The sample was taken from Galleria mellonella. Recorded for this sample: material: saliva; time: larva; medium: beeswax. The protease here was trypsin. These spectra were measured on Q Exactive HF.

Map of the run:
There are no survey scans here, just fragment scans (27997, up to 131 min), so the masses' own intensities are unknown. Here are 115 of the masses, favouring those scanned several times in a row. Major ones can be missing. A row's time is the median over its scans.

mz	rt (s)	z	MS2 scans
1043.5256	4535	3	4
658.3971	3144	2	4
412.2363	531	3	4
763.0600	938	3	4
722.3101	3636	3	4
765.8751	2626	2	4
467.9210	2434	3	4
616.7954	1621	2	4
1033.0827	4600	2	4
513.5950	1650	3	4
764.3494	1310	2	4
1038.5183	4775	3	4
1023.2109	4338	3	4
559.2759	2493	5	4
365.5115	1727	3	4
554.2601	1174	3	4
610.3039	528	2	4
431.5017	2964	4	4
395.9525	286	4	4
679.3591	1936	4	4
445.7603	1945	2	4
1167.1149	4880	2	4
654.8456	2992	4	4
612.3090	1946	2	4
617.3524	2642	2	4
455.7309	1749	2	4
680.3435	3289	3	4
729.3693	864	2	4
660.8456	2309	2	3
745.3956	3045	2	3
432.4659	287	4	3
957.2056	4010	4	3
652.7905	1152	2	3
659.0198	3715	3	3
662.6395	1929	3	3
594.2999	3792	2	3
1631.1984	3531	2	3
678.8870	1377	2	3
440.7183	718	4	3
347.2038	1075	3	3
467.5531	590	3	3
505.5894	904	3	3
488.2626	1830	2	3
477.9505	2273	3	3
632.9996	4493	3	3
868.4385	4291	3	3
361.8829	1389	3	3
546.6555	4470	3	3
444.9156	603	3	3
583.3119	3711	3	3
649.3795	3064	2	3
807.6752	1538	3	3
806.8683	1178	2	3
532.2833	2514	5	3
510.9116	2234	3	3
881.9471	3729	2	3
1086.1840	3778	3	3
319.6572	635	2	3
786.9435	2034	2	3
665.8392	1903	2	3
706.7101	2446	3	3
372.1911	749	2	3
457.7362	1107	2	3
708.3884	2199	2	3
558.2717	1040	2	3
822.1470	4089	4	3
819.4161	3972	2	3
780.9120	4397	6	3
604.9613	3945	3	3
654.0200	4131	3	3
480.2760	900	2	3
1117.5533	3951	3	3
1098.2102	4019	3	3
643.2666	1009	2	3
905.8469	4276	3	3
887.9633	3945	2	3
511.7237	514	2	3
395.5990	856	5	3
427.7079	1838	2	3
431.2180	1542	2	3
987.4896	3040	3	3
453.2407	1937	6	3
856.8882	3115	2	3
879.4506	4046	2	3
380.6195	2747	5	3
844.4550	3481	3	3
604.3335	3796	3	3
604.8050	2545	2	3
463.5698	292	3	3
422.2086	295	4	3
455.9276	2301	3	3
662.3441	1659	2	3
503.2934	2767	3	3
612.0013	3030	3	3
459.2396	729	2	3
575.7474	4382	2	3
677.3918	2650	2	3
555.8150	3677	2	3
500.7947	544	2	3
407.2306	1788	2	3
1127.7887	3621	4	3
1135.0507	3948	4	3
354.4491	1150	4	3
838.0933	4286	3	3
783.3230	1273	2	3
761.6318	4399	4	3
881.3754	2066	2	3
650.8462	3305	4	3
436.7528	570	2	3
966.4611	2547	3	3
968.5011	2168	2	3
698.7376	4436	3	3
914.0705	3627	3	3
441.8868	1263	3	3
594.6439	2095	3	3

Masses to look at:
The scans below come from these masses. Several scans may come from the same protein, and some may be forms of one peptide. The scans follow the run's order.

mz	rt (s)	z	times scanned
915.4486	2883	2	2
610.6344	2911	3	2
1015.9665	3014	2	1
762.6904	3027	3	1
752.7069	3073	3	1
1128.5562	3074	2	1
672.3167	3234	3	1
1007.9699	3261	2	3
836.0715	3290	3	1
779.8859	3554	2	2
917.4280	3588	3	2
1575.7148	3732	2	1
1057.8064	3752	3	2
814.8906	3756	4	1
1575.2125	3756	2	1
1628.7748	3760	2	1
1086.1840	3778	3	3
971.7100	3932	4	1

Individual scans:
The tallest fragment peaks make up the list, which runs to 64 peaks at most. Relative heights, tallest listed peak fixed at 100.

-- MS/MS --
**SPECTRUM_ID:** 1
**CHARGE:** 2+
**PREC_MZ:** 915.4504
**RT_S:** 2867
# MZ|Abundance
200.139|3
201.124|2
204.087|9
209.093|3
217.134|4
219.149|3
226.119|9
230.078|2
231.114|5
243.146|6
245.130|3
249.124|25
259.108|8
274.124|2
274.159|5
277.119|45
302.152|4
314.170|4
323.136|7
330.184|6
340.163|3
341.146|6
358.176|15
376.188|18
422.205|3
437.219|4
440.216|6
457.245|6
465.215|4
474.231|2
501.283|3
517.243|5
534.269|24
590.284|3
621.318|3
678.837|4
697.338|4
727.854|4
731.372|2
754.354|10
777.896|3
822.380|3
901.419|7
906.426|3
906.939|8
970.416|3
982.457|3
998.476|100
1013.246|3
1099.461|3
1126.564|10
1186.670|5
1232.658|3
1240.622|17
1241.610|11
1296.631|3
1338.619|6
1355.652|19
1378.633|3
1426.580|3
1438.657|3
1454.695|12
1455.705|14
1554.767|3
Fragment ions: 998.48 y(8), 277.12 b(2), 249.12 a(2), 534.27 y(4), 1355.65 y(11), 376.19 b(3), 1240.62 y(10), 358.18 b(3)-H2O, 1455.71 y(12) isotope, 1454.70 y(12), 754.35 y(6), 1126.56 y(9), 906.94 precursor-NH3++, 259.11 b(2)-H2O, 901.42 y(7), 457.25 b(4)-H2O, 1338.62 y(11)-NH3, 243.15 int. NK, 517.24 y(4)-NH3, 697.34 y(5), 437.22 y(3), 727.85 y(12)++, 217.13 int. PF-CO, 302.15 int. PFG, 314.17 int. VVD, 465.22 int. PFGY, 245.13 int. PF, 906.43 precursor-H2O++, 590.28 b(5), 1296.63 b(11), 230.08 int. DN
Assignment: EFVVDNKPFGYPFDR - 0.99

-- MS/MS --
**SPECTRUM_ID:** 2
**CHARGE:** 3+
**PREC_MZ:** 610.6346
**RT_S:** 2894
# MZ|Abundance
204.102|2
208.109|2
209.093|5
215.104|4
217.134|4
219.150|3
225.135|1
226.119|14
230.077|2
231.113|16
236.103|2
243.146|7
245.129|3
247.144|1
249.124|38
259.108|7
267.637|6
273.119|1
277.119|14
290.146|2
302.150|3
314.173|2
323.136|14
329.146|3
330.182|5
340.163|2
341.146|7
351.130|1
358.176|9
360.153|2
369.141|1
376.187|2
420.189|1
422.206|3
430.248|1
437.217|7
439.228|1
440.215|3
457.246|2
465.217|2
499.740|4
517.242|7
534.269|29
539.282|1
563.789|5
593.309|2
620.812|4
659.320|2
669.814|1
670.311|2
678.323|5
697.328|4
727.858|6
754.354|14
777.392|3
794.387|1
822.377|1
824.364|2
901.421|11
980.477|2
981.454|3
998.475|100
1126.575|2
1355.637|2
The same neutral mass as scan 1, in a different charge state and at about the same time. Shared peaks include scan 1's y(4), y(5), y(6), y(7), y(8), y(9), y(11) and y(12)++.
Fragment ions: 998.48 y(8), 249.12 a(2), 534.27 y(4), 277.12 b(2), 754.35 y(6), 901.42 y(7), 358.18 b(3)-H2O, 243.15 int. NK, 437.22 y(3), 517.24 y(4)-NH3, 259.11 b(2)-H2O, 727.86 y(12)++, 267.64 y(4)++, 678.32 y(11)++, 563.79 y(9)++, 217.13 int. PF-CO, 499.74 y(8)++, 697.33 y(5), 620.81 y(10)++, 215.10 int. VD, 981.45 y(8)-NH3, 329.15 int. VDN, 777.39 y(13)++, 245.13 int. PF, 302.15 int. PFG, 219.15 int. FV-CO, 314.17 int. VVD, 340.16 y(5)-H2O++, 230.08 int. DN, 670.31 y(11)-NH3++ isotope, 457.25 b(4)-H2O, 465.22 int. PFGY, 360.15 int. PFD, 1126.58 y(9), 290.15 y(2), 1355.64 y(11), 376.19 b(3), 247.14 int. FV, 430.25 int. KPFG, 669.81 y(11)-NH3++, 273.12 y(2)-NH3, 420.19 y(3)-NH3
Assignment: EFVVDNKPFGYPFDR - 0.99

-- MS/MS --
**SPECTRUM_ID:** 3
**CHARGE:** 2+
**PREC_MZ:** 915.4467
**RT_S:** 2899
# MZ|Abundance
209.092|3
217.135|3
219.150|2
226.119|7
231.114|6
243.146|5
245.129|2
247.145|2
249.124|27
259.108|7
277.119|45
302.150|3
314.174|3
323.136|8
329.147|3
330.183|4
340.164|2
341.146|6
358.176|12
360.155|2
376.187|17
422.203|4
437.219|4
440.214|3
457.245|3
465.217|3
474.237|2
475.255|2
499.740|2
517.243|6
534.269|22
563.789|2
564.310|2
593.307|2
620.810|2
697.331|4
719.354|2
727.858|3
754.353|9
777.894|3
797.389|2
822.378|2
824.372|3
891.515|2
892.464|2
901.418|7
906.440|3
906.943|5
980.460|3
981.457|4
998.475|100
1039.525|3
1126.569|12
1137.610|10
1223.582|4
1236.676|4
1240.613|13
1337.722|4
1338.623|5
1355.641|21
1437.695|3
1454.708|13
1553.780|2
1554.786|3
The same neutral mass as scan 2, in a different charge state and at about the same time. Shared peaks include that scan's y(7), y(8), y(8)++, y(9), y(9)++, y(10)++, y(11) and y(12)++.
Fragment ions: 998.48 y(8), 277.12 b(2), 249.12 a(2), 534.27 y(4), 1355.64 y(11), 376.19 b(3), 1454.71 y(12), 1240.61 y(10), 358.18 b(3)-H2O, 1126.57 y(9), 754.35 y(6), 901.42 y(7), 259.11 b(2)-H2O, 517.24 y(4)-NH3, 243.15 int. NK, 1338.62 y(11)-NH3, 906.94 precursor-NH3++, 697.33 y(5), 437.22 y(3), 981.46 y(8)-NH3, 1223.58 y(10)-NH3, 457.25 b(4)-H2O, 906.44 precursor-H2O++, 314.17 int. VVD, 465.22 int. PFGY, 302.15 int. PFG, 1554.79 y(13) isotope, 727.86 y(12)++, 329.15 int. VDN, 980.46 y(8)-H2O, 217.14 int. PF-CO, 245.13 int. PF, 1553.78 y(13), 360.16 int. PFD, 219.15 int. FV-CO, 475.26 b(4), 247.15 int. FV, 563.79 y(9)++, 499.74 y(8)++, 620.81 y(10)++
Assignment: EFVVDNKPFGYPFDR - 0.99

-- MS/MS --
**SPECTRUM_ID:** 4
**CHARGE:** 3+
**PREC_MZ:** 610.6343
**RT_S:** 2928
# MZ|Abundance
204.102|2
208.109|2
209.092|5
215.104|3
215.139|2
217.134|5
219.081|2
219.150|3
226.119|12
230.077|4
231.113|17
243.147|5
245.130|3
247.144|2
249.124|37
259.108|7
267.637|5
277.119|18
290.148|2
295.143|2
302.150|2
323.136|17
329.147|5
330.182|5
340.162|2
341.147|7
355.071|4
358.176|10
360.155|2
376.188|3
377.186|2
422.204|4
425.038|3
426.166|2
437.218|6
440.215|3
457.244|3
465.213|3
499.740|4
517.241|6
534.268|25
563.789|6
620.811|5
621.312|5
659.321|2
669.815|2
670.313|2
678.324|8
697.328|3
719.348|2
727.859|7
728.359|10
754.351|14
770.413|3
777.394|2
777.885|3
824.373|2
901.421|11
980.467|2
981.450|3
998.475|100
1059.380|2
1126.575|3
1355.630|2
Same precursor as scan 2. Recurring here: scan 2's y(8)++, y(9), y(9)++, y(10)++, y(11), y(11)++, y(12)++ and y(13)++.
Fragment ions: 998.48 y(8), 249.12 a(2), 534.27 y(4), 277.12 b(2), 754.35 y(6), 901.42 y(7), 358.18 b(3)-H2O, 728.36 y(12)++ isotope, 678.32 y(11)++, 259.11 b(2)-H2O, 727.86 y(12)++, 563.79 y(9)++, 437.22 y(3), 517.24 y(4)-NH3, 329.15 int. VDN, 267.64 y(4)++, 243.15 int. NK, 621.31 y(10)++ isotope, 217.13 int. PF-CO, 620.81 y(10)++, 230.08 int. DN, 499.74 y(8)++, 697.33 y(5), 376.19 b(3), 215.10 int. VD, 245.13 int. PF, 1126.58 y(9), 219.15 int. FV-CO, 457.24 b(4)-H2O, 465.21 int. PFGY, 981.45 y(8)-NH3, 290.15 y(2), 340.16 y(5)-H2O++, 980.47 y(8)-H2O, 360.16 int. PFD, 777.39 y(13)++, 670.31 y(11)-NH3++ isotope, 1355.63 y(11), 302.15 int. PFG, 719.35 y(12)-NH3++, 247.14 int. FV, 669.82 y(11)-NH3++
Assignment: EFVVDNKPFGYPFDR - 0.99

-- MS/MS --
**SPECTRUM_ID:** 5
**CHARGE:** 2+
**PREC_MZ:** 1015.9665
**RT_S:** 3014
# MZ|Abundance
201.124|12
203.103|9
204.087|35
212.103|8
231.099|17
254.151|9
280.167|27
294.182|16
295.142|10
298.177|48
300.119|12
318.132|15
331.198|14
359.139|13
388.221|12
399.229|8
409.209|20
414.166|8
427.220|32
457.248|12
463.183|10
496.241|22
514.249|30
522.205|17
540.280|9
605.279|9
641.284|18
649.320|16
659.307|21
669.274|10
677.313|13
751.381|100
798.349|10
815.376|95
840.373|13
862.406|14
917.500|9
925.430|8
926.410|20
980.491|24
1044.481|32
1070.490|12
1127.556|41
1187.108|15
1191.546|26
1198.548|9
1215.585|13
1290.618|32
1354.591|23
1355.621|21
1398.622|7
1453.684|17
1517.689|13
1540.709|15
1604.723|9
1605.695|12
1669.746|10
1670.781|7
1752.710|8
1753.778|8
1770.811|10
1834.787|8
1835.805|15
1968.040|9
Fragment ions: 751.38 y(6)-CH4SO, 815.38 y(6), 298.18 b(3), 1127.56 y(9)-CH4SO, 1290.62 y(10)-CH4SO, 1044.48 y(8), 427.22 b(4), 514.25 b(5), 280.17 b(3)-H2O, 1191.55 y(9), 1354.59 y(10), 496.24 b(5)-H2O, 659.31 b(6)-H2O, 926.41 y(7)-NH3, 409.21 b(4)-H2O, 1453.68 y(11)-CH4SO, 231.10 int. TE, 522.21 int. PNM[Oxidation]Y, 294.18 y(2), 649.32 a(6), 1835.81 y(14) isotope, 318.13 int. TES, 1540.71 y(12)-CH4SO, 1517.69 y(11), 677.31 b(6), 840.37 b(7), 359.14 int. PNM[Oxidation], 457.25 y(3), 1070.49 b(9)-H2O, 201.12 int. VT, 300.12 int. TES-H2O, 1770.81 y(14)-CH4SO, 798.35 y(6)-NH3, 1669.75 y(13)-CH4SO, 669.27 int. PNM[Oxidation]YF, 203.10 int. TE-CO, 1604.72 y(12), 1198.55 b(10)-H2O, 540.28 y(4)-CH4SO, 212.10 int. PN, 1834.79 y(14), 414.17 int. SYY
Assignment: PVTESYYFTQPNM[Oxidation]YFK - 0.99

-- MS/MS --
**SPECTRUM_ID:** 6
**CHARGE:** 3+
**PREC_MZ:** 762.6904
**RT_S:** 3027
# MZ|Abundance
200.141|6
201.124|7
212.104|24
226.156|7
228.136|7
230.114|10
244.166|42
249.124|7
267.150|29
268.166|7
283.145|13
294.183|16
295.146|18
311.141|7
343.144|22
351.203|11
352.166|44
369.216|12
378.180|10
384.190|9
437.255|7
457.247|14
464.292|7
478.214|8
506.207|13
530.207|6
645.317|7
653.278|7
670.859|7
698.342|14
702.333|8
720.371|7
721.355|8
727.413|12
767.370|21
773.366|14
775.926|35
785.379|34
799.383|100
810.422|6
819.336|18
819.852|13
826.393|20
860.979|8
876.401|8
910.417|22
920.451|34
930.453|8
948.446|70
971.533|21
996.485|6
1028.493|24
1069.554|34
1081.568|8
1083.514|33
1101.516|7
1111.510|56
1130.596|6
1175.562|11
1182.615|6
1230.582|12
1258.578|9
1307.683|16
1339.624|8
Fragment ions: 799.38 y(6), 948.45 b(8), 1111.51 b(9), 352.17 b(3)-NH3, 785.38 b(7), 920.45 a(8), 1083.51 a(9), 1028.49 y(8), 212.10 int. PN, 910.42 y(7)-NH3, 343.14 int. PNM, 767.37 b(7)-H2O, 294.18 y(2), 698.34 b(6), 457.25 y(3), 283.15 int. YF-CO, 506.21 int. PNMY, 1230.58 a(10), 1175.56 y(9), 230.11 int. TQ, 1258.58 b(10), 384.19 b(7)-H2O++, 702.33 y(5), 653.28 int. PNMYF, 249.12 int. FT, 311.14 int. YF, 201.12 int. VT
Assignment: DRPVTESYYFTQPNMYFK - 0.99

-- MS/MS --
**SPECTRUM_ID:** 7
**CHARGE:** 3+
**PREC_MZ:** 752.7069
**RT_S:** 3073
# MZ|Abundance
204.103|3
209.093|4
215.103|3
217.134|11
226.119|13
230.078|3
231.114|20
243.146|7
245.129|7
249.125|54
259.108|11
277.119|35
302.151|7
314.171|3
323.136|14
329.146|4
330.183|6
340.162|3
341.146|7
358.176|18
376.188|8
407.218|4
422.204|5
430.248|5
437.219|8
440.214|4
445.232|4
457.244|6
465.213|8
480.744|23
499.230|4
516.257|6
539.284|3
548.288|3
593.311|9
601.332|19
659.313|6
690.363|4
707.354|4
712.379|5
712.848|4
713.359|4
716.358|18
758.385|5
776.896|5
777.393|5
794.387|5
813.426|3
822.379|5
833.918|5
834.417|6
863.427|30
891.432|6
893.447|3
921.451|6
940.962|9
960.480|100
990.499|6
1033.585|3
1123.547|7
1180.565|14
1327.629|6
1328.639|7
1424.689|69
Against scan 1, this peptide measures about 426.21 Da heavier. The peaks in common include that scan's b(2) and b(3). Moved by the same mass: that scan's y(3) to 863.43 (y(7) here), y(4) to 960.48 (y(8) here), y(5) to 1123.55 (y(9) here), y(6) to 1180.57 (y(10) here), y(7) to 1327.63 (y(11) here).
Fragment ions: 960.48 y(8), 1424.69 y(12), 249.13 a(2), 277.12 b(2), 863.43 y(7), 480.74 y(8)++, 601.33 y(5), 716.36 y(6), 358.18 b(3)-H2O, 1180.57 y(10), 217.13 int. PF-CO, 259.11 b(2)-H2O, 940.96 y(16)++, 465.21 int. PFGY, 376.19 b(3), 243.15 int. NK, 245.13 int. PF, 1123.55 y(9), 302.15 int. PFG, 1328.64 y(11) isotope, 891.43 y(15)++, 516.26 int. PFDR, 457.24 b(4)-H2O, 834.42 y(14)++ isotope, 1327.63 y(11), 990.50 y(17)++, 777.39 y(13)++ isotope, 712.38 int. PFDRPV, 776.90 y(13)++, 833.92 y(14)++, 430.25 int. KPFG, 712.85 y(12)++, 329.15 int. VDN, 445.23 y(4), 314.17 int. VVD, 215.10 int. VD, 230.08 int. DN
Assignment: EFVVDNKPFGYPFDRPVTE - 0.99

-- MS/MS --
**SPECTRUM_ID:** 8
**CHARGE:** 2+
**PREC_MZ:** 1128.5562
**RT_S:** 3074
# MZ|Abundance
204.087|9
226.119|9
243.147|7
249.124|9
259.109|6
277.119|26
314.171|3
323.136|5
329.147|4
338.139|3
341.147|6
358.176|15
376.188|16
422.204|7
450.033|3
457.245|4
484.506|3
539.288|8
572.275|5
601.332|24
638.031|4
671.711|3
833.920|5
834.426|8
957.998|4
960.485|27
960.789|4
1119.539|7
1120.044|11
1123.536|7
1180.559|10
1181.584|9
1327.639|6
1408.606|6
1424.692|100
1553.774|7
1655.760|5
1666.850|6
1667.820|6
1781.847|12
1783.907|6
The same neutral mass as scan 7, at another charge and at about the same time. Recurring here: that scan's b(3), y(5), y(8), y(9), y(10), y(11), y(12) and y(14)++.
Fragment ions: 1424.69 y(12), 960.49 y(8), 277.12 b(2), 601.33 y(5), 376.19 b(3), 358.18 b(3)-H2O, 1781.85 y(15), 1120.04 precursor-NH3++, 1180.56 y(10), 249.12 a(2), 834.43 y(14)++ isotope, 1123.54 y(9), 243.15 int. NK, 1119.54 precursor-H2O++, 259.11 b(2)-H2O, 1327.64 y(11), 1666.85 y(14), 833.92 y(14)++, 1655.76 b(14), 572.28 b(5)-H2O, 457.25 b(4)-H2O, 329.15 int. VDN, 314.17 int. VVD
Assignment: EFVVDNKPFGYPFDRPVTE - 0.99

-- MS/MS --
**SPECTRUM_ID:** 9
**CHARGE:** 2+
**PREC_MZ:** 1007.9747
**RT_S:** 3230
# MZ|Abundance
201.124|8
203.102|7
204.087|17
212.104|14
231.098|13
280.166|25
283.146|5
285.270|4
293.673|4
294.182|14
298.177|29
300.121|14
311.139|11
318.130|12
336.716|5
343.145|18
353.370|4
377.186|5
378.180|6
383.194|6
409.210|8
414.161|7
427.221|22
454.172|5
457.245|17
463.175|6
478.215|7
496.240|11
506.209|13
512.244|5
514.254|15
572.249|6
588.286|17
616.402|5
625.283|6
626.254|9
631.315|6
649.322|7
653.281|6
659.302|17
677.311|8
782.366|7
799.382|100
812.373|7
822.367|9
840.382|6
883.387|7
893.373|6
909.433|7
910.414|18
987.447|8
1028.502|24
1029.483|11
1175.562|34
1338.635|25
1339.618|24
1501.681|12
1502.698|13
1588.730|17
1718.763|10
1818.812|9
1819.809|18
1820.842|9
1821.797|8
Compared with scan 5, the neutral mass is about 15.98 Da lighter. The peaks in common include that scan's b(3), b(4), b(5), b(6), b(7), y(2) and y(3). Moved by the same mass: scan 5's y(6) to 799.38, y(8) to 1028.50, y(9) to 1175.56, y(10) to 1338.64, y(11) to 1501.68.
Fragment ions: 799.38 y(6), 1175.56 y(9), 298.18 b(3), 280.17 b(3)-H2O, 1338.64 y(10), 1028.50 y(8), 427.22 b(4), 910.41 y(7)-NH3, 1819.81 y(14) isotope, 343.15 int. PNM, 588.29 y(4), 457.25 y(3), 1588.73 y(12), 659.30 b(6)-H2O, 514.25 b(5), 294.18 y(2), 212.10 int. PN, 300.12 int. TES-H2O, 231.10 int. TE, 506.21 int. PNMY, 1501.68 y(11), 318.13 int. TES, 311.14 int. YF, 496.24 b(5)-H2O, 822.37 b(7)-H2O, 1818.81 y(14), 677.31 b(6), 409.21 b(4)-H2O, 987.45 b(8), 201.12 int. VT, 782.37 y(6)-NH3, 203.10 int. TE-CO, 649.32 a(6), 840.38 b(7), 653.28 int. PNMYF, 283.15 int. YF-CO, 377.19 int. FTQ
Assignment: PVTESYYFTQPNMYFK - 0.99

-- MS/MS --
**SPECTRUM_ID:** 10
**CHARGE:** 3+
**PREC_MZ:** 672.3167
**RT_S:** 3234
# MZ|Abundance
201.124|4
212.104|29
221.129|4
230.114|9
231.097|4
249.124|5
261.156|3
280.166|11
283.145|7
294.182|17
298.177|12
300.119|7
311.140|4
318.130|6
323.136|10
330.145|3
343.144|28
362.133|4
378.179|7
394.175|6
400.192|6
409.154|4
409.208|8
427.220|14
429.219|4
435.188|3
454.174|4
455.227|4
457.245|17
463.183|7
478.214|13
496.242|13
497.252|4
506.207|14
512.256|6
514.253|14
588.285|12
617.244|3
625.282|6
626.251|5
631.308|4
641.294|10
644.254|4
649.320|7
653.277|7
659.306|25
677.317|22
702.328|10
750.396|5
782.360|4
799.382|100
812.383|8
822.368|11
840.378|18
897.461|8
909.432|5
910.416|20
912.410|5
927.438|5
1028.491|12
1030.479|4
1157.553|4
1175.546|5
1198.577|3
The same neutral mass as scan 9, in a different charge state and at about the same time. Shared peaks include that scan's b(6), b(7), y(2), y(3), y(4), y(6), y(8) and y(9).
Fragment ions: 799.38 y(6), 212.10 int. PN, 343.14 int. PNM, 659.31 b(6)-H2O, 677.32 b(6), 910.42 y(7)-NH3, 840.38 b(7), 294.18 y(2), 457.25 y(3), 514.25 b(5), 427.22 b(4), 506.21 int. PNMY, 496.24 b(5)-H2O, 1028.49 y(8), 298.18 b(3), 588.29 y(4), 280.17 b(3)-H2O, 822.37 b(7)-H2O, 702.33 y(5), 230.11 int. TQ, 812.38 a(7), 409.21 b(4)-H2O, 283.15 int. YF-CO, 649.32 a(6), 653.28 int. PNMYF, 300.12 int. TES-H2O, 400.19 y(6)++, 318.13 int. TES, 1175.55 y(9), 249.12 int. FT, 927.44 y(7), 782.36 y(6)-NH3, 221.13 int. FT-CO, 409.15 int. NMY, 311.14 int. YF, 231.10 int. TE, 1157.55 y(9)-H2O, 201.12 int. VT
Assignment: PVTESYYFTQPNMYFK - 0.99

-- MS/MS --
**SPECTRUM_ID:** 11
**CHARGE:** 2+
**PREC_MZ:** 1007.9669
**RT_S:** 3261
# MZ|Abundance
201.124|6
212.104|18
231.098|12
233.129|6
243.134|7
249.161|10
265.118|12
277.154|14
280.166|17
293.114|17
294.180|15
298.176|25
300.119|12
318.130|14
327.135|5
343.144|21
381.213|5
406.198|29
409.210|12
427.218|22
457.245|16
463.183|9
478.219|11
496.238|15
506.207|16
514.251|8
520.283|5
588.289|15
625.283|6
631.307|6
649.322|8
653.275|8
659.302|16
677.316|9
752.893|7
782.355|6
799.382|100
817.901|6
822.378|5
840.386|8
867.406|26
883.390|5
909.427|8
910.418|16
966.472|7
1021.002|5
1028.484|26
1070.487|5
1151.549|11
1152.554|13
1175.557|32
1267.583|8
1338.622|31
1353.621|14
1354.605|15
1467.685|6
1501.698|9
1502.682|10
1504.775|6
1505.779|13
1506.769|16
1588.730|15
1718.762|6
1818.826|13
Same neutral mass as scan 10, in a different charge state and at about the same time. Recurring here: scan 10's b(6), b(7), y(2), y(3), y(4), y(6), y(8) and y(9).
Fragment ions: 799.38 y(6), 1175.56 y(9), 1338.62 y(10), 1028.48 y(8), 298.18 b(3), 427.22 b(4), 343.14 int. PNM, 212.10 int. PN, 280.17 b(3)-H2O, 457.25 y(3), 910.42 y(7)-NH3, 659.30 b(6)-H2O, 506.21 int. PNMY, 496.24 b(5)-H2O, 588.29 y(4), 1588.73 y(12), 294.18 y(2), 277.15 y(2)-NH3, 318.13 int. TES, 1818.83 y(14), 231.10 int. TE, 409.21 b(4)-H2O, 300.12 int. TES-H2O, 1501.70 y(11), 677.32 b(6), 653.28 int. PNMYF, 649.32 a(6), 840.39 b(7), 514.25 b(5), 782.36 y(6)-NH3, 201.12 int. VT, 822.38 b(7)-H2O, 1070.49 b(9)-H2O, 327.14 int. YY
Assignment: PVTESYYFTQPNMYFK - 0.99

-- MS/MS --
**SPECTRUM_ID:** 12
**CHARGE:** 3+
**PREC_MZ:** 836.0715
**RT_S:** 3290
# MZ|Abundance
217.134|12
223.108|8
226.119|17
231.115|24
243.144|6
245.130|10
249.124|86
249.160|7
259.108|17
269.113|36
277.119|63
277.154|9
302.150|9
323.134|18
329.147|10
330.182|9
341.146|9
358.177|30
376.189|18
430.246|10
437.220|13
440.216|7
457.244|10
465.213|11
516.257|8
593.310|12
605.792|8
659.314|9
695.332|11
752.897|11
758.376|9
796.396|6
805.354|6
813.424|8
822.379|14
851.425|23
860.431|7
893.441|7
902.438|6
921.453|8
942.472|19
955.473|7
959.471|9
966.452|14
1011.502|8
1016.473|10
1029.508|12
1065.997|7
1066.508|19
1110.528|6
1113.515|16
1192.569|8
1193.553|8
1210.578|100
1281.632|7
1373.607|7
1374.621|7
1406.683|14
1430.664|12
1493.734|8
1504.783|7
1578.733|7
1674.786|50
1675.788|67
Against scan 7, this peptide measures about 250.09 Da heavier. Shared peaks include scan 7's b(2) and b(3). Shifted by that mass: scan 7's y(4) to 695.33 (y(6) here), y(5) to 851.43 (y(7) here), y(6) to 966.45 (y(8) here), y(7) to 1113.52 (y(9) here), y(8) to 1210.58 (y(10) here).
Fragment ions: 1210.58 y(10), 249.12 a(2), 1675.79 y(14) isotope, 277.12 b(2), 1674.79 y(14), 269.11 y(2), 358.18 b(3)-H2O, 851.43 y(7), 376.19 b(3), 259.11 b(2)-H2O, 1113.52 y(9), 966.45 y(8), 1430.66 y(12), 217.13 int. PF-CO, 465.21 int. PFGY, 695.33 y(6), 1016.47 y(17)++, 245.13 int. PF, 457.24 b(4)-H2O, 329.15 int. VDN, 430.25 int. KPFG, 302.15 int. PFG, 1192.57 y(10)-H2O, 605.79 y(10)++, 516.26 int. PFDR, 1193.55 y(10)-NH3, 1066.00 y(18)++, 893.44 y(15)-NH3++, 243.14 int. NK, 1110.53 b(19)-H2O++
Assignment: EFVVDNKPFGYPFDRPVTESY - 0.99

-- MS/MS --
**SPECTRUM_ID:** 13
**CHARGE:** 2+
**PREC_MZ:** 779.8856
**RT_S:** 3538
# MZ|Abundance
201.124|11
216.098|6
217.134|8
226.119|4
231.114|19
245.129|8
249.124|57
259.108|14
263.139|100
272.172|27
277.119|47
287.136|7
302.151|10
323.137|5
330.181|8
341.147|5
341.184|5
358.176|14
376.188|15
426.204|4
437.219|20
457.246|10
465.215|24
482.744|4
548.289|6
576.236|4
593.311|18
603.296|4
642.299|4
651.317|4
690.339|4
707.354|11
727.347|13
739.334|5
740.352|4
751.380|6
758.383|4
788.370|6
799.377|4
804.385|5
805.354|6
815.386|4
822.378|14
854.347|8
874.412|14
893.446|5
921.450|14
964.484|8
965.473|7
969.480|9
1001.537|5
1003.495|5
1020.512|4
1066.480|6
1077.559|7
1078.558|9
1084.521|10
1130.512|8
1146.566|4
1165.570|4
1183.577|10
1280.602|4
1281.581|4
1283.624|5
Relative to scan 3, the neutral mass is about 271.12 Da lighter. The peaks in common include scan 3's b(2) and b(3). Shifted by that mass: scan 3's y(4) to 263.14 (y(2) here), y(5) to 426.20 (y(3) here), y(8) to 727.35 (y(6) here), y(10) to 969.48 (y(8) here), y(11) to 1084.52 (y(9) here).
Fragment ions: 263.14 y(2), 249.12 a(2), 277.12 b(2), 465.22 y(4)-H2O, 376.19 b(3), 358.18 b(3)-H2O, 259.11 b(2)-H2O, 727.35 y(6), 457.25 b(4)-H2O, 1183.58 y(10), 1084.52 y(9), 302.15 int. PFG, 969.48 y(8), 245.13 y(2)-H2O, 426.20 y(3), 1165.57 y(10)-H2O
Assignment: EFVVDNKPFGYPF - 0.99

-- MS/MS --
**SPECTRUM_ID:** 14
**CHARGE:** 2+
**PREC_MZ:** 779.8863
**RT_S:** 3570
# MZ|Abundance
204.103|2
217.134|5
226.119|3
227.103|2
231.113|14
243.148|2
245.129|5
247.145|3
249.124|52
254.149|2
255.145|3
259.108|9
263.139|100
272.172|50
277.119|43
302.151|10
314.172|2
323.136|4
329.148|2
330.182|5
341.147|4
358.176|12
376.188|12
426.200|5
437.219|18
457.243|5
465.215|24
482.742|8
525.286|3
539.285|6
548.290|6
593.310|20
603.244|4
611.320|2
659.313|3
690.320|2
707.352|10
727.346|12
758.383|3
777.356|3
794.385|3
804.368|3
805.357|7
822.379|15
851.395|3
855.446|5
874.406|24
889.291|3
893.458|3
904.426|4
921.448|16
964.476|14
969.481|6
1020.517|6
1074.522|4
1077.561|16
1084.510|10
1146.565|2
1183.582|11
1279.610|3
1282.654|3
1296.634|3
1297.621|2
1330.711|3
The same precursor as scan 13. Shared peaks include that scan's b(2), b(3), y(2), y(3), y(6), y(8), y(9) and y(10).
Fragment ions: 263.14 y(2), 249.12 a(2), 277.12 b(2), 465.22 y(4)-H2O, 358.18 b(3)-H2O, 727.35 y(6), 376.19 b(3), 1183.58 y(10), 1084.51 y(9), 302.15 int. PFG, 259.11 b(2)-H2O, 969.48 y(8), 426.20 y(3), 457.24 b(4)-H2O, 245.13 y(2)-H2O, 855.45 y(7), 1282.65 y(11), 1279.61 b(11)-NH3, 1296.63 b(11), 247.15 int. FV, 329.15 int. VDN, 314.17 int. VVD
Assignment: EFVVDNKPFGYPF - 0.99

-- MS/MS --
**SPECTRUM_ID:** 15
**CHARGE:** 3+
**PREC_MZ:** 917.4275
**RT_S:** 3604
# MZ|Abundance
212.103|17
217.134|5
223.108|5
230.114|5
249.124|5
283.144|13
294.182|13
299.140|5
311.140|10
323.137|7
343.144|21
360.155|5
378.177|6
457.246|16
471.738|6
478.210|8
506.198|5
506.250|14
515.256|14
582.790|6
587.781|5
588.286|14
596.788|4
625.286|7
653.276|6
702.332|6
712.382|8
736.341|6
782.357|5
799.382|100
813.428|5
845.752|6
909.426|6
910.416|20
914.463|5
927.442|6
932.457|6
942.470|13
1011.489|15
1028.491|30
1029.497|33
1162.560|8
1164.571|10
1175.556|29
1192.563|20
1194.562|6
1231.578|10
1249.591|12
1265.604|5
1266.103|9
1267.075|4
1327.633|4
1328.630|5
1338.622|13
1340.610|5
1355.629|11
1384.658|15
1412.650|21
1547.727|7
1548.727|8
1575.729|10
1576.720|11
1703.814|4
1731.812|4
Relative to scan 6, this peptide measures about 464.21 Da heavier. Recurring here: scan 6's y(2), y(3), y(5), y(6), y(8) and y(9). Moved by the same mass: that scan's b(6) to 1162.56 (b(10) here), b(7) to 1249.59 (b(11) here), b(8) to 1412.65 (b(12) here), b(9) to 1575.73 (b(13) here).
Fragment ions: 799.38 y(6), 1029.50 y(8) isotope, 1028.49 y(8), 1175.56 y(9), 1412.65 b(12), 343.14 int. PNM, 910.42 y(7)-NH3, 212.10 int. PN, 457.25 y(3), 1384.66 a(12), 588.29 y(4), 283.14 int. YF-CO, 1338.62 y(10), 294.18 y(2), 1249.59 b(11), 1576.72 b(13) isotope, 1231.58 b(11)-H2O, 311.14 int. YF, 1575.73 b(13), 1266.10 y(20)++ isotope, 1162.56 b(10), 712.38 int. PFDRPV, 1548.73 a(13) isotope, 1547.73 a(13), 702.33 y(5), 653.28 int. PNMYF, 932.46 b(8), 736.34 b(6), 927.44 y(7), 249.12 int. FT, 360.16 int. PFD, 1265.60 y(20)++, 230.11 int. TQ, 782.36 y(6)-NH3, 914.46 b(8)-H2O
Assignment: GYPFDRPVTESYYFTQPNMYFK - 0.99

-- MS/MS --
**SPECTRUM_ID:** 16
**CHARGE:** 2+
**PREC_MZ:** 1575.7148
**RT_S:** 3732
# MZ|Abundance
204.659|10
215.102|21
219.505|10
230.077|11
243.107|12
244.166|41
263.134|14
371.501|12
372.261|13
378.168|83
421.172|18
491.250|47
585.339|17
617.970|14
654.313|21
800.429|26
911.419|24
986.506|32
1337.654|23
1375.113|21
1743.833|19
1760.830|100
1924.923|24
Fragment ions: 1760.83 y(14), 378.17 b(3), 491.25 b(4), 244.17 y(2), 986.51 y(8), 800.43 y(7), 911.42 b(7), 1337.65 y(11), 215.10 b(2), 654.31 b(5), 421.17 int. YQE, 585.34 y(5), 243.11 int. QN
Assignment: DVYIYQEGEEYPYYTSYWSQNQVPK with an M+1 precursor - 0.90

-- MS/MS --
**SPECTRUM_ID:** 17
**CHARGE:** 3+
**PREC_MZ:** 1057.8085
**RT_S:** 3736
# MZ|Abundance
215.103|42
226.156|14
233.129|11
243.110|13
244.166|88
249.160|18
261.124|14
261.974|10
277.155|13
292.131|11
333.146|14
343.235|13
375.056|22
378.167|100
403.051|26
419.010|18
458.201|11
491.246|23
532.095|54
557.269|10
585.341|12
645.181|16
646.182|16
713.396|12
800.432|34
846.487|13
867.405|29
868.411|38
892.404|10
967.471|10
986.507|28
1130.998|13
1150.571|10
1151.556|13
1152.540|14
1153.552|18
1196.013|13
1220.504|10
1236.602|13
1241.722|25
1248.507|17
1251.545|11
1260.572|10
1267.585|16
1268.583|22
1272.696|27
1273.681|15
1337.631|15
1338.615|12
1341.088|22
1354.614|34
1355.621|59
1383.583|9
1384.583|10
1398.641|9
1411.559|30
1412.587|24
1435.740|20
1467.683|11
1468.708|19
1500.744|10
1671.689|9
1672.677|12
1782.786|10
Fragment ions: 378.17 b(3), 244.17 y(2), 215.10 b(2), 800.43 y(7), 1411.56 b(11), 986.51 y(8), 1341.09 y(21)++, 1248.51 b(10), 226.16 y(2)-H2O, 1236.60 y(10), 343.24 y(3), 1131.00 y(18)++, 713.40 y(6), 585.34 y(5), 458.20 int. SQNQ, 1384.58 a(11) isotope, 1671.69 b(13), 1383.58 a(11)
Assignment: DVYIYQEGEEYPYYTSYWSQNQVPK with a sodium ion in place of a proton (+21.982 Da) (unlocalised) - 0.90

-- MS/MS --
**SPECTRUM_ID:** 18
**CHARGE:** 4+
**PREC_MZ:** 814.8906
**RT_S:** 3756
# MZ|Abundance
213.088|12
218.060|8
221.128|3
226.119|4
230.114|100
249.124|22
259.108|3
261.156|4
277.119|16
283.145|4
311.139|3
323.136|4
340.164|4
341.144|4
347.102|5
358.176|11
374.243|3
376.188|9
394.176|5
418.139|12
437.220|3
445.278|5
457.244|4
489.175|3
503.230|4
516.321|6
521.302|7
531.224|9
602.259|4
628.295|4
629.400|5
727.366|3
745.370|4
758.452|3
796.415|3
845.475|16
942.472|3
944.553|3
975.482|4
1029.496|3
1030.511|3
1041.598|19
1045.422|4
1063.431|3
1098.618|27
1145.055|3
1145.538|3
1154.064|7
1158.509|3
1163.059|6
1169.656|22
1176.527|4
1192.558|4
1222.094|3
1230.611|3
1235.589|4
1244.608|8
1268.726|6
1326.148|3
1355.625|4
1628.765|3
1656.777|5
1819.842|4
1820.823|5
Fragment ions: 230.11 y(2), 249.12 a(2), 277.12 b(2), 213.09 y(2)-NH3, 358.18 y(3), 376.19 b(3), 1244.61 b(21)++, 1154.06 b(20)-H2O++, 1163.06 b(20)++, 457.24 b(4)-H2O, 283.15 int. YF-CO, 341.14 y(3)-NH3, 226.12 int. QP, 340.16 y(3)-H2O, 1235.59 b(21)-H2O++, 1326.15 b(22)++, 259.11 b(2)-H2O, 311.14 int. YF, 1628.77 precursor++
Assignment: EFVVDNKPFGYPFDRPVTESYYFTQPN - 0.90

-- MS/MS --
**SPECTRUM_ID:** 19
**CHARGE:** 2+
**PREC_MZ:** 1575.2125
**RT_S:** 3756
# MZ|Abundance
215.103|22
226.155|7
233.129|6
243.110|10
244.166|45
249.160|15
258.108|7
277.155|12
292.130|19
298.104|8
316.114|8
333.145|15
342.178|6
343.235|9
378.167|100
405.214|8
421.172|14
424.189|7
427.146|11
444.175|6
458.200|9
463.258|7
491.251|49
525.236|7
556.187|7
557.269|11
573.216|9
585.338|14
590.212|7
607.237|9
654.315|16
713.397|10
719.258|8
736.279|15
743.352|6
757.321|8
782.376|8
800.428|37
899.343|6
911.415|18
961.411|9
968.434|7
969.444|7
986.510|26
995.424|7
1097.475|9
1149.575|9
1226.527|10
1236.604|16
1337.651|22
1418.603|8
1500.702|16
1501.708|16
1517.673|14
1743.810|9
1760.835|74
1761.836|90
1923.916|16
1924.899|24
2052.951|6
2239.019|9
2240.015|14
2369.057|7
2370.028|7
Relative to scan 17, the neutral mass is about 21.99 Da lighter. The peaks in common include scan 17's b(3), y(2), y(3), y(5), y(6), y(7), y(8) and y(10). Shifted by that mass: scan 17's b(10) to 1226.53.
Fragment ions: 378.17 b(3), 1761.84 y(14) isotope, 1760.84 y(14), 491.25 b(4), 244.17 y(2), 800.43 y(7), 986.51 y(8), 215.10 b(2), 1337.65 y(11), 292.13 int. YQ, 911.42 b(7), 1923.92 y(15), 654.32 b(5), 1236.60 y(10), 1501.71 y(12) isotope, 1500.70 y(12), 249.16 int. YI-CO, 421.17 int. YQE, 585.34 y(5), 2240.02 y(18) isotope, 277.16 int. YI, 243.11 int. QN, 713.40 y(6), 1226.53 b(10), 1743.81 y(14)-NH3, 343.24 y(3), 1149.58 y(9), 1097.48 b(9), 458.20 int. SQNQ, 2239.02 y(18), 782.38 b(6), 298.10 int. EGE-H2O, 316.11 int. EGE, 405.21 int. IYQ, 463.26 a(4), 424.19 int. YPY, 258.11 int. QE, 969.44 b(8) isotope, 226.16 y(2)-H2O, 525.24 int. PYYT, 968.43 b(8), 444.18 int. QEGE, 2052.95 y(16), 342.18 int. NQV
Assignment: DVYIYQEGEEYPYYTSYWSQNQVPK - 0.99

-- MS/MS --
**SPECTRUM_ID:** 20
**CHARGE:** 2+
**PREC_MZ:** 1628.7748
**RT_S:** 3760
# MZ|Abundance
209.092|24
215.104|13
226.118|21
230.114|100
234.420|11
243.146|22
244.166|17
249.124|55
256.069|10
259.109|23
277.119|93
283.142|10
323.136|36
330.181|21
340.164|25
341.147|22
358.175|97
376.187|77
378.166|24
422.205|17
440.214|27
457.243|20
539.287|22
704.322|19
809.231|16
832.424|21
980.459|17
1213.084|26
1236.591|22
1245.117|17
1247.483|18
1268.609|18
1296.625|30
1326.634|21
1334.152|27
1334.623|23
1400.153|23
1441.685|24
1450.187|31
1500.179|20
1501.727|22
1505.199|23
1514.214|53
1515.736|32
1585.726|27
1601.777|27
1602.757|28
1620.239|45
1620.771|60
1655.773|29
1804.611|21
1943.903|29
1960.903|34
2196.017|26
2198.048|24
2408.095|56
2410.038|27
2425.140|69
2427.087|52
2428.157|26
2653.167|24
Same neutral mass as scan 18, in a different charge state and at about the same time. Shared peaks include scan 18's b(2), b(3), y(2) and y(3).
Fragment ions: 230.11 y(2), 358.18 y(3), 277.12 b(2), 376.19 b(3), 2425.14 y(20), 2408.10 y(20)-NH3, 249.12 a(2), 1514.21 b(25)++, 1620.24 precursor-NH3++, 1960.90 y(16), 1450.19 b(24)++, 1296.63 b(11), 1655.77 b(14), 1943.90 y(16)-NH3, 1601.78 y(13), 1334.15 y(22)++, 1213.08 y(20)++, 340.16 y(3)-H2O, 1441.69 b(24)-NH3++, 1505.20 b(25)-H2O++, 259.11 b(2)-H2O, 243.15 int. NK, 341.15 y(3)-NH3, 226.12 int. QP, 832.42 b(7), 457.24 b(4)-H2O, 704.32 b(6), 1268.61 y(21)-NH3++, 215.10 int. VD
Assignment: EFVVDNKPFGYPFDRPVTESYYFTQPN - 0.90

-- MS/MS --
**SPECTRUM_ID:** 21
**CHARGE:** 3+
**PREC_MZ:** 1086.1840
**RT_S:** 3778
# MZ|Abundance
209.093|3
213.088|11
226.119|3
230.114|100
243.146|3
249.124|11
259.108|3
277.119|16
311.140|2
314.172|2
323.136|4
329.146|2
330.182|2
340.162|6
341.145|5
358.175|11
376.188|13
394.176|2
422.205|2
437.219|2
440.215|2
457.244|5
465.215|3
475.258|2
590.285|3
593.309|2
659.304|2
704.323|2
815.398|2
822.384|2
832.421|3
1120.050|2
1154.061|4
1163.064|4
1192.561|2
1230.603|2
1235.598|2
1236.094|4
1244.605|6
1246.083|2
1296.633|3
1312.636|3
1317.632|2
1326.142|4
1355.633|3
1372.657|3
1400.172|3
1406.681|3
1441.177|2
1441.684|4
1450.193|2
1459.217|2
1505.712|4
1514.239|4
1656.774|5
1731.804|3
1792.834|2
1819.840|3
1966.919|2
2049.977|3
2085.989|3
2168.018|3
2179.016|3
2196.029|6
The same neutral mass as scan 18, at another charge and at about the same time. Shared peaks include scan 18's b(2), b(3), b(20)++, b(21)++, b(22)++, y(2) and y(3).
Fragment ions: 230.11 y(2), 277.12 b(2), 376.19 b(3), 213.09 y(2)-NH3, 249.12 a(2), 358.18 y(3), 340.16 y(3)-H2O, 1244.61 b(21)++, 341.15 y(3)-NH3, 457.24 b(4)-H2O, 1236.09 b(21)-NH3++, 1163.06 b(20)++, 1441.68 b(24)-NH3++, 1154.06 b(20)-H2O++, 1326.14 b(22)++, 1505.71 b(25)-NH3++, 1514.24 b(25)++, 832.42 b(7), 226.12 int. QP, 259.11 b(2)-H2O, 590.29 b(5), 465.22 int. PFGY, 243.15 int. NK, 1296.63 b(11), 1235.60 b(21)-H2O++, 1317.63 b(22)-NH3++, 815.40 b(7)-NH3, 1450.19 b(24)++, 311.14 int. YF, 329.15 int. VDN, 1441.18 y(24)++, 475.26 b(4), 314.17 int. VVD, 704.32 b(6)
Assignment: EFVVDNKPFGYPFDRPVTESYYFTQPN - 0.90

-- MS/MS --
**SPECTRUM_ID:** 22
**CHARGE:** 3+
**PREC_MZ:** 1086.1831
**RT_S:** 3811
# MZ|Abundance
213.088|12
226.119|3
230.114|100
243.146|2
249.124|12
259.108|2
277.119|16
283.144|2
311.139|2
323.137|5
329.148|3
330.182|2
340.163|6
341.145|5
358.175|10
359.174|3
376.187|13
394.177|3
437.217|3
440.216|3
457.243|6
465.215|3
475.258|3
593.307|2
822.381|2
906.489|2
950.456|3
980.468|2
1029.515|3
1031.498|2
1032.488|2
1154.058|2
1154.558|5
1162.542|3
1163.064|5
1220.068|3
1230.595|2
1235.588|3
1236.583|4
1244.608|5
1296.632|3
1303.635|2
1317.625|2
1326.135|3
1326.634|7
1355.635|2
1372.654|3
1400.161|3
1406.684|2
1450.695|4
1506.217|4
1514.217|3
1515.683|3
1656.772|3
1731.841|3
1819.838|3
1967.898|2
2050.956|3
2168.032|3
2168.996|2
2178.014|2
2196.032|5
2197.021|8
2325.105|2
Same precursor as scan 21. Recurring here: that scan's b(4), b(11), b(20)++, b(21)++, b(22)++, b(25)++, y(2) and y(3).
Fragment ions: 230.11 y(2), 277.12 b(2), 376.19 b(3), 213.09 y(2)-NH3, 249.12 a(2), 358.18 y(3), 1326.63 b(22)++ isotope, 340.16 y(3)-H2O, 457.24 b(4)-H2O, 1244.61 b(21)++, 341.15 y(3)-NH3, 1154.56 b(20)-NH3++, 1163.06 b(20)++, 1235.59 b(21)-H2O++, 475.26 b(4), 1296.63 b(11), 1514.22 b(25)++, 329.15 int. VDN, 1326.14 b(22)++, 226.12 int. QP, 465.22 int. PFGY, 1154.06 b(20)-H2O++, 311.14 int. YF, 259.11 b(2)-H2O, 283.14 int. YF-CO, 2325.11 b(20), 243.15 int. NK, 1317.63 b(22)-NH3++
Assignment: EFVVDNKPFGYPFDRPVTESYYFTQPN - 0.90

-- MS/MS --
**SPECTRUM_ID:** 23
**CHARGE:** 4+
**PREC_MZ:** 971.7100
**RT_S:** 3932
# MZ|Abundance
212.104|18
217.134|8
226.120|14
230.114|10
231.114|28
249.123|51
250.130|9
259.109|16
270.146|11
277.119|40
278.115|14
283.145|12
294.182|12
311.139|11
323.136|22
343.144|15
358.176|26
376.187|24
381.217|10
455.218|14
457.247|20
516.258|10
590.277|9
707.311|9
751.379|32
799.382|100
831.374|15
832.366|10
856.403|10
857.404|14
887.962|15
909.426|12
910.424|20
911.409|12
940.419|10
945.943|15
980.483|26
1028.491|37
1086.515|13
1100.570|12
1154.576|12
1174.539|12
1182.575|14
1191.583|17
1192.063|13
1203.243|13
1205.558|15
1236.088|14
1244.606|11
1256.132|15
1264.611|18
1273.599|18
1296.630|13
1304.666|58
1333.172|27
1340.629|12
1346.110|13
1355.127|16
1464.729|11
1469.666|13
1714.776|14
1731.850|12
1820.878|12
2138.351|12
Fragment ions: 799.38 y(6), 249.12 a(2), 277.12 b(2), 1028.49 y(8), 358.18 b(3)-H2O, 376.19 b(3), 457.25 y(3), 910.42 y(7)-NH3, 212.10 int. PN, 1264.61 b(21)-H2O++, 1273.60 b(21)++, 1191.58 b(10), 259.11 b(2)-H2O, 1355.13 b(22)++, 343.14 int. PNM, 857.40 b(14)++, 226.12 int. QP, 1203.24 y(29)+++, 1346.11 b(22)-H2O++, 1192.06 b(20)++, 1174.54 b(10)-NH3, 294.18 y(2), 283.15 int. YF-CO, 311.14 int. YF, 516.26 int. PFDR, 230.11 int. TQ, 590.28 b(5)
Assignment: EFVVDNK[Carboxymethyl]PFGYPFDRPVTESYYFTQPNMYFK - 0.30

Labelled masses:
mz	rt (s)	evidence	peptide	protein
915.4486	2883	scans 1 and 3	EFVVDNKPFGYPFDR	Arylphorin-like (A0ABM3N0F0)
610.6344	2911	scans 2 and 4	EFVVDNKPFGYPFDR	Arylphorin-like (A0ABM3N0F0)
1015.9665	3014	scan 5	PVTESYYFTQPNM[Oxidation]YFK	Arylphorin-like (A0ABM3N0F0)
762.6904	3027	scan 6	DRPVTESYYFTQPNMYFK	Arylphorin-like (A0ABM3N0F0)
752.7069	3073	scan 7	EFVVDNKPFGYPFDRPVTE	Arylphorin-like (A0ABM3N0F0)
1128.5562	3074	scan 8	EFVVDNKPFGYPFDRPVTE	Arylphorin-like (A0ABM3N0F0)
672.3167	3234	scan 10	PVTESYYFTQPNMYFK	Arylphorin-like (A0ABM3N0F0)
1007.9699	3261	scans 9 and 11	PVTESYYFTQPNMYFK	Arylphorin-like (A0ABM3N0F0)
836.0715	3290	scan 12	EFVVDNKPFGYPFDRPVTESY	Arylphorin-like (A0ABM3N0F0)
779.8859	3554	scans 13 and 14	EFVVDNKPFGYPF	Arylphorin-like (A0ABM3N0F0)
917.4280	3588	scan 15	GYPFDRPVTESYYFTQPNMYFK	Arylphorin-like (A0ABM3N0F0)
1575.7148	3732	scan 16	DVYIYQEGEEYPYYTSYWSQNQVPK with an M+1 precursor	Arylphorin-like (A0ABM3N0F0)
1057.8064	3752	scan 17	DVYIYQEGEEYPYYTSYWSQNQVPK, carrying a sodium ion in place of a proton (+21.982 Da) at an undetermined site	Arylphorin-like (A0ABM3N0F0)
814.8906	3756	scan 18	EFVVDNKPFGYPFDRPVTESYYFTQPN	Arylphorin-like (A0ABM3N0F0)
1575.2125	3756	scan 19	DVYIYQEGEEYPYYTSYWSQNQVPK	Arylphorin-like (A0ABM3N0F0)
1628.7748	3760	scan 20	EFVVDNKPFGYPFDRPVTESYYFTQPN	Arylphorin-like (A0ABM3N0F0)
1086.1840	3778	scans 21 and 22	EFVVDNKPFGYPFDRPVTESYYFTQPN	Arylphorin-like (A0ABM3N0F0)
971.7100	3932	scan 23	EFVVDNK[Carboxymethyl]PFGYPFDRPVTESYYFTQPNMYFK (only a guess)	Arylphorin-like (A0ABM3N0F0), if the peptide is right

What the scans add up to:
- Scans 1, 2, 3, 4, 5, 6, 7, 8, 9, 10, 11, 12, 13, 14, 15, 16, 17, 18, 19, 20, 21 and 22: 9 peptides of Arylphorin-like (LOC113516215, A0ABM3N0F0). These scans cover residues 644-699 of its 700 residues. Scan 23 may belong here too.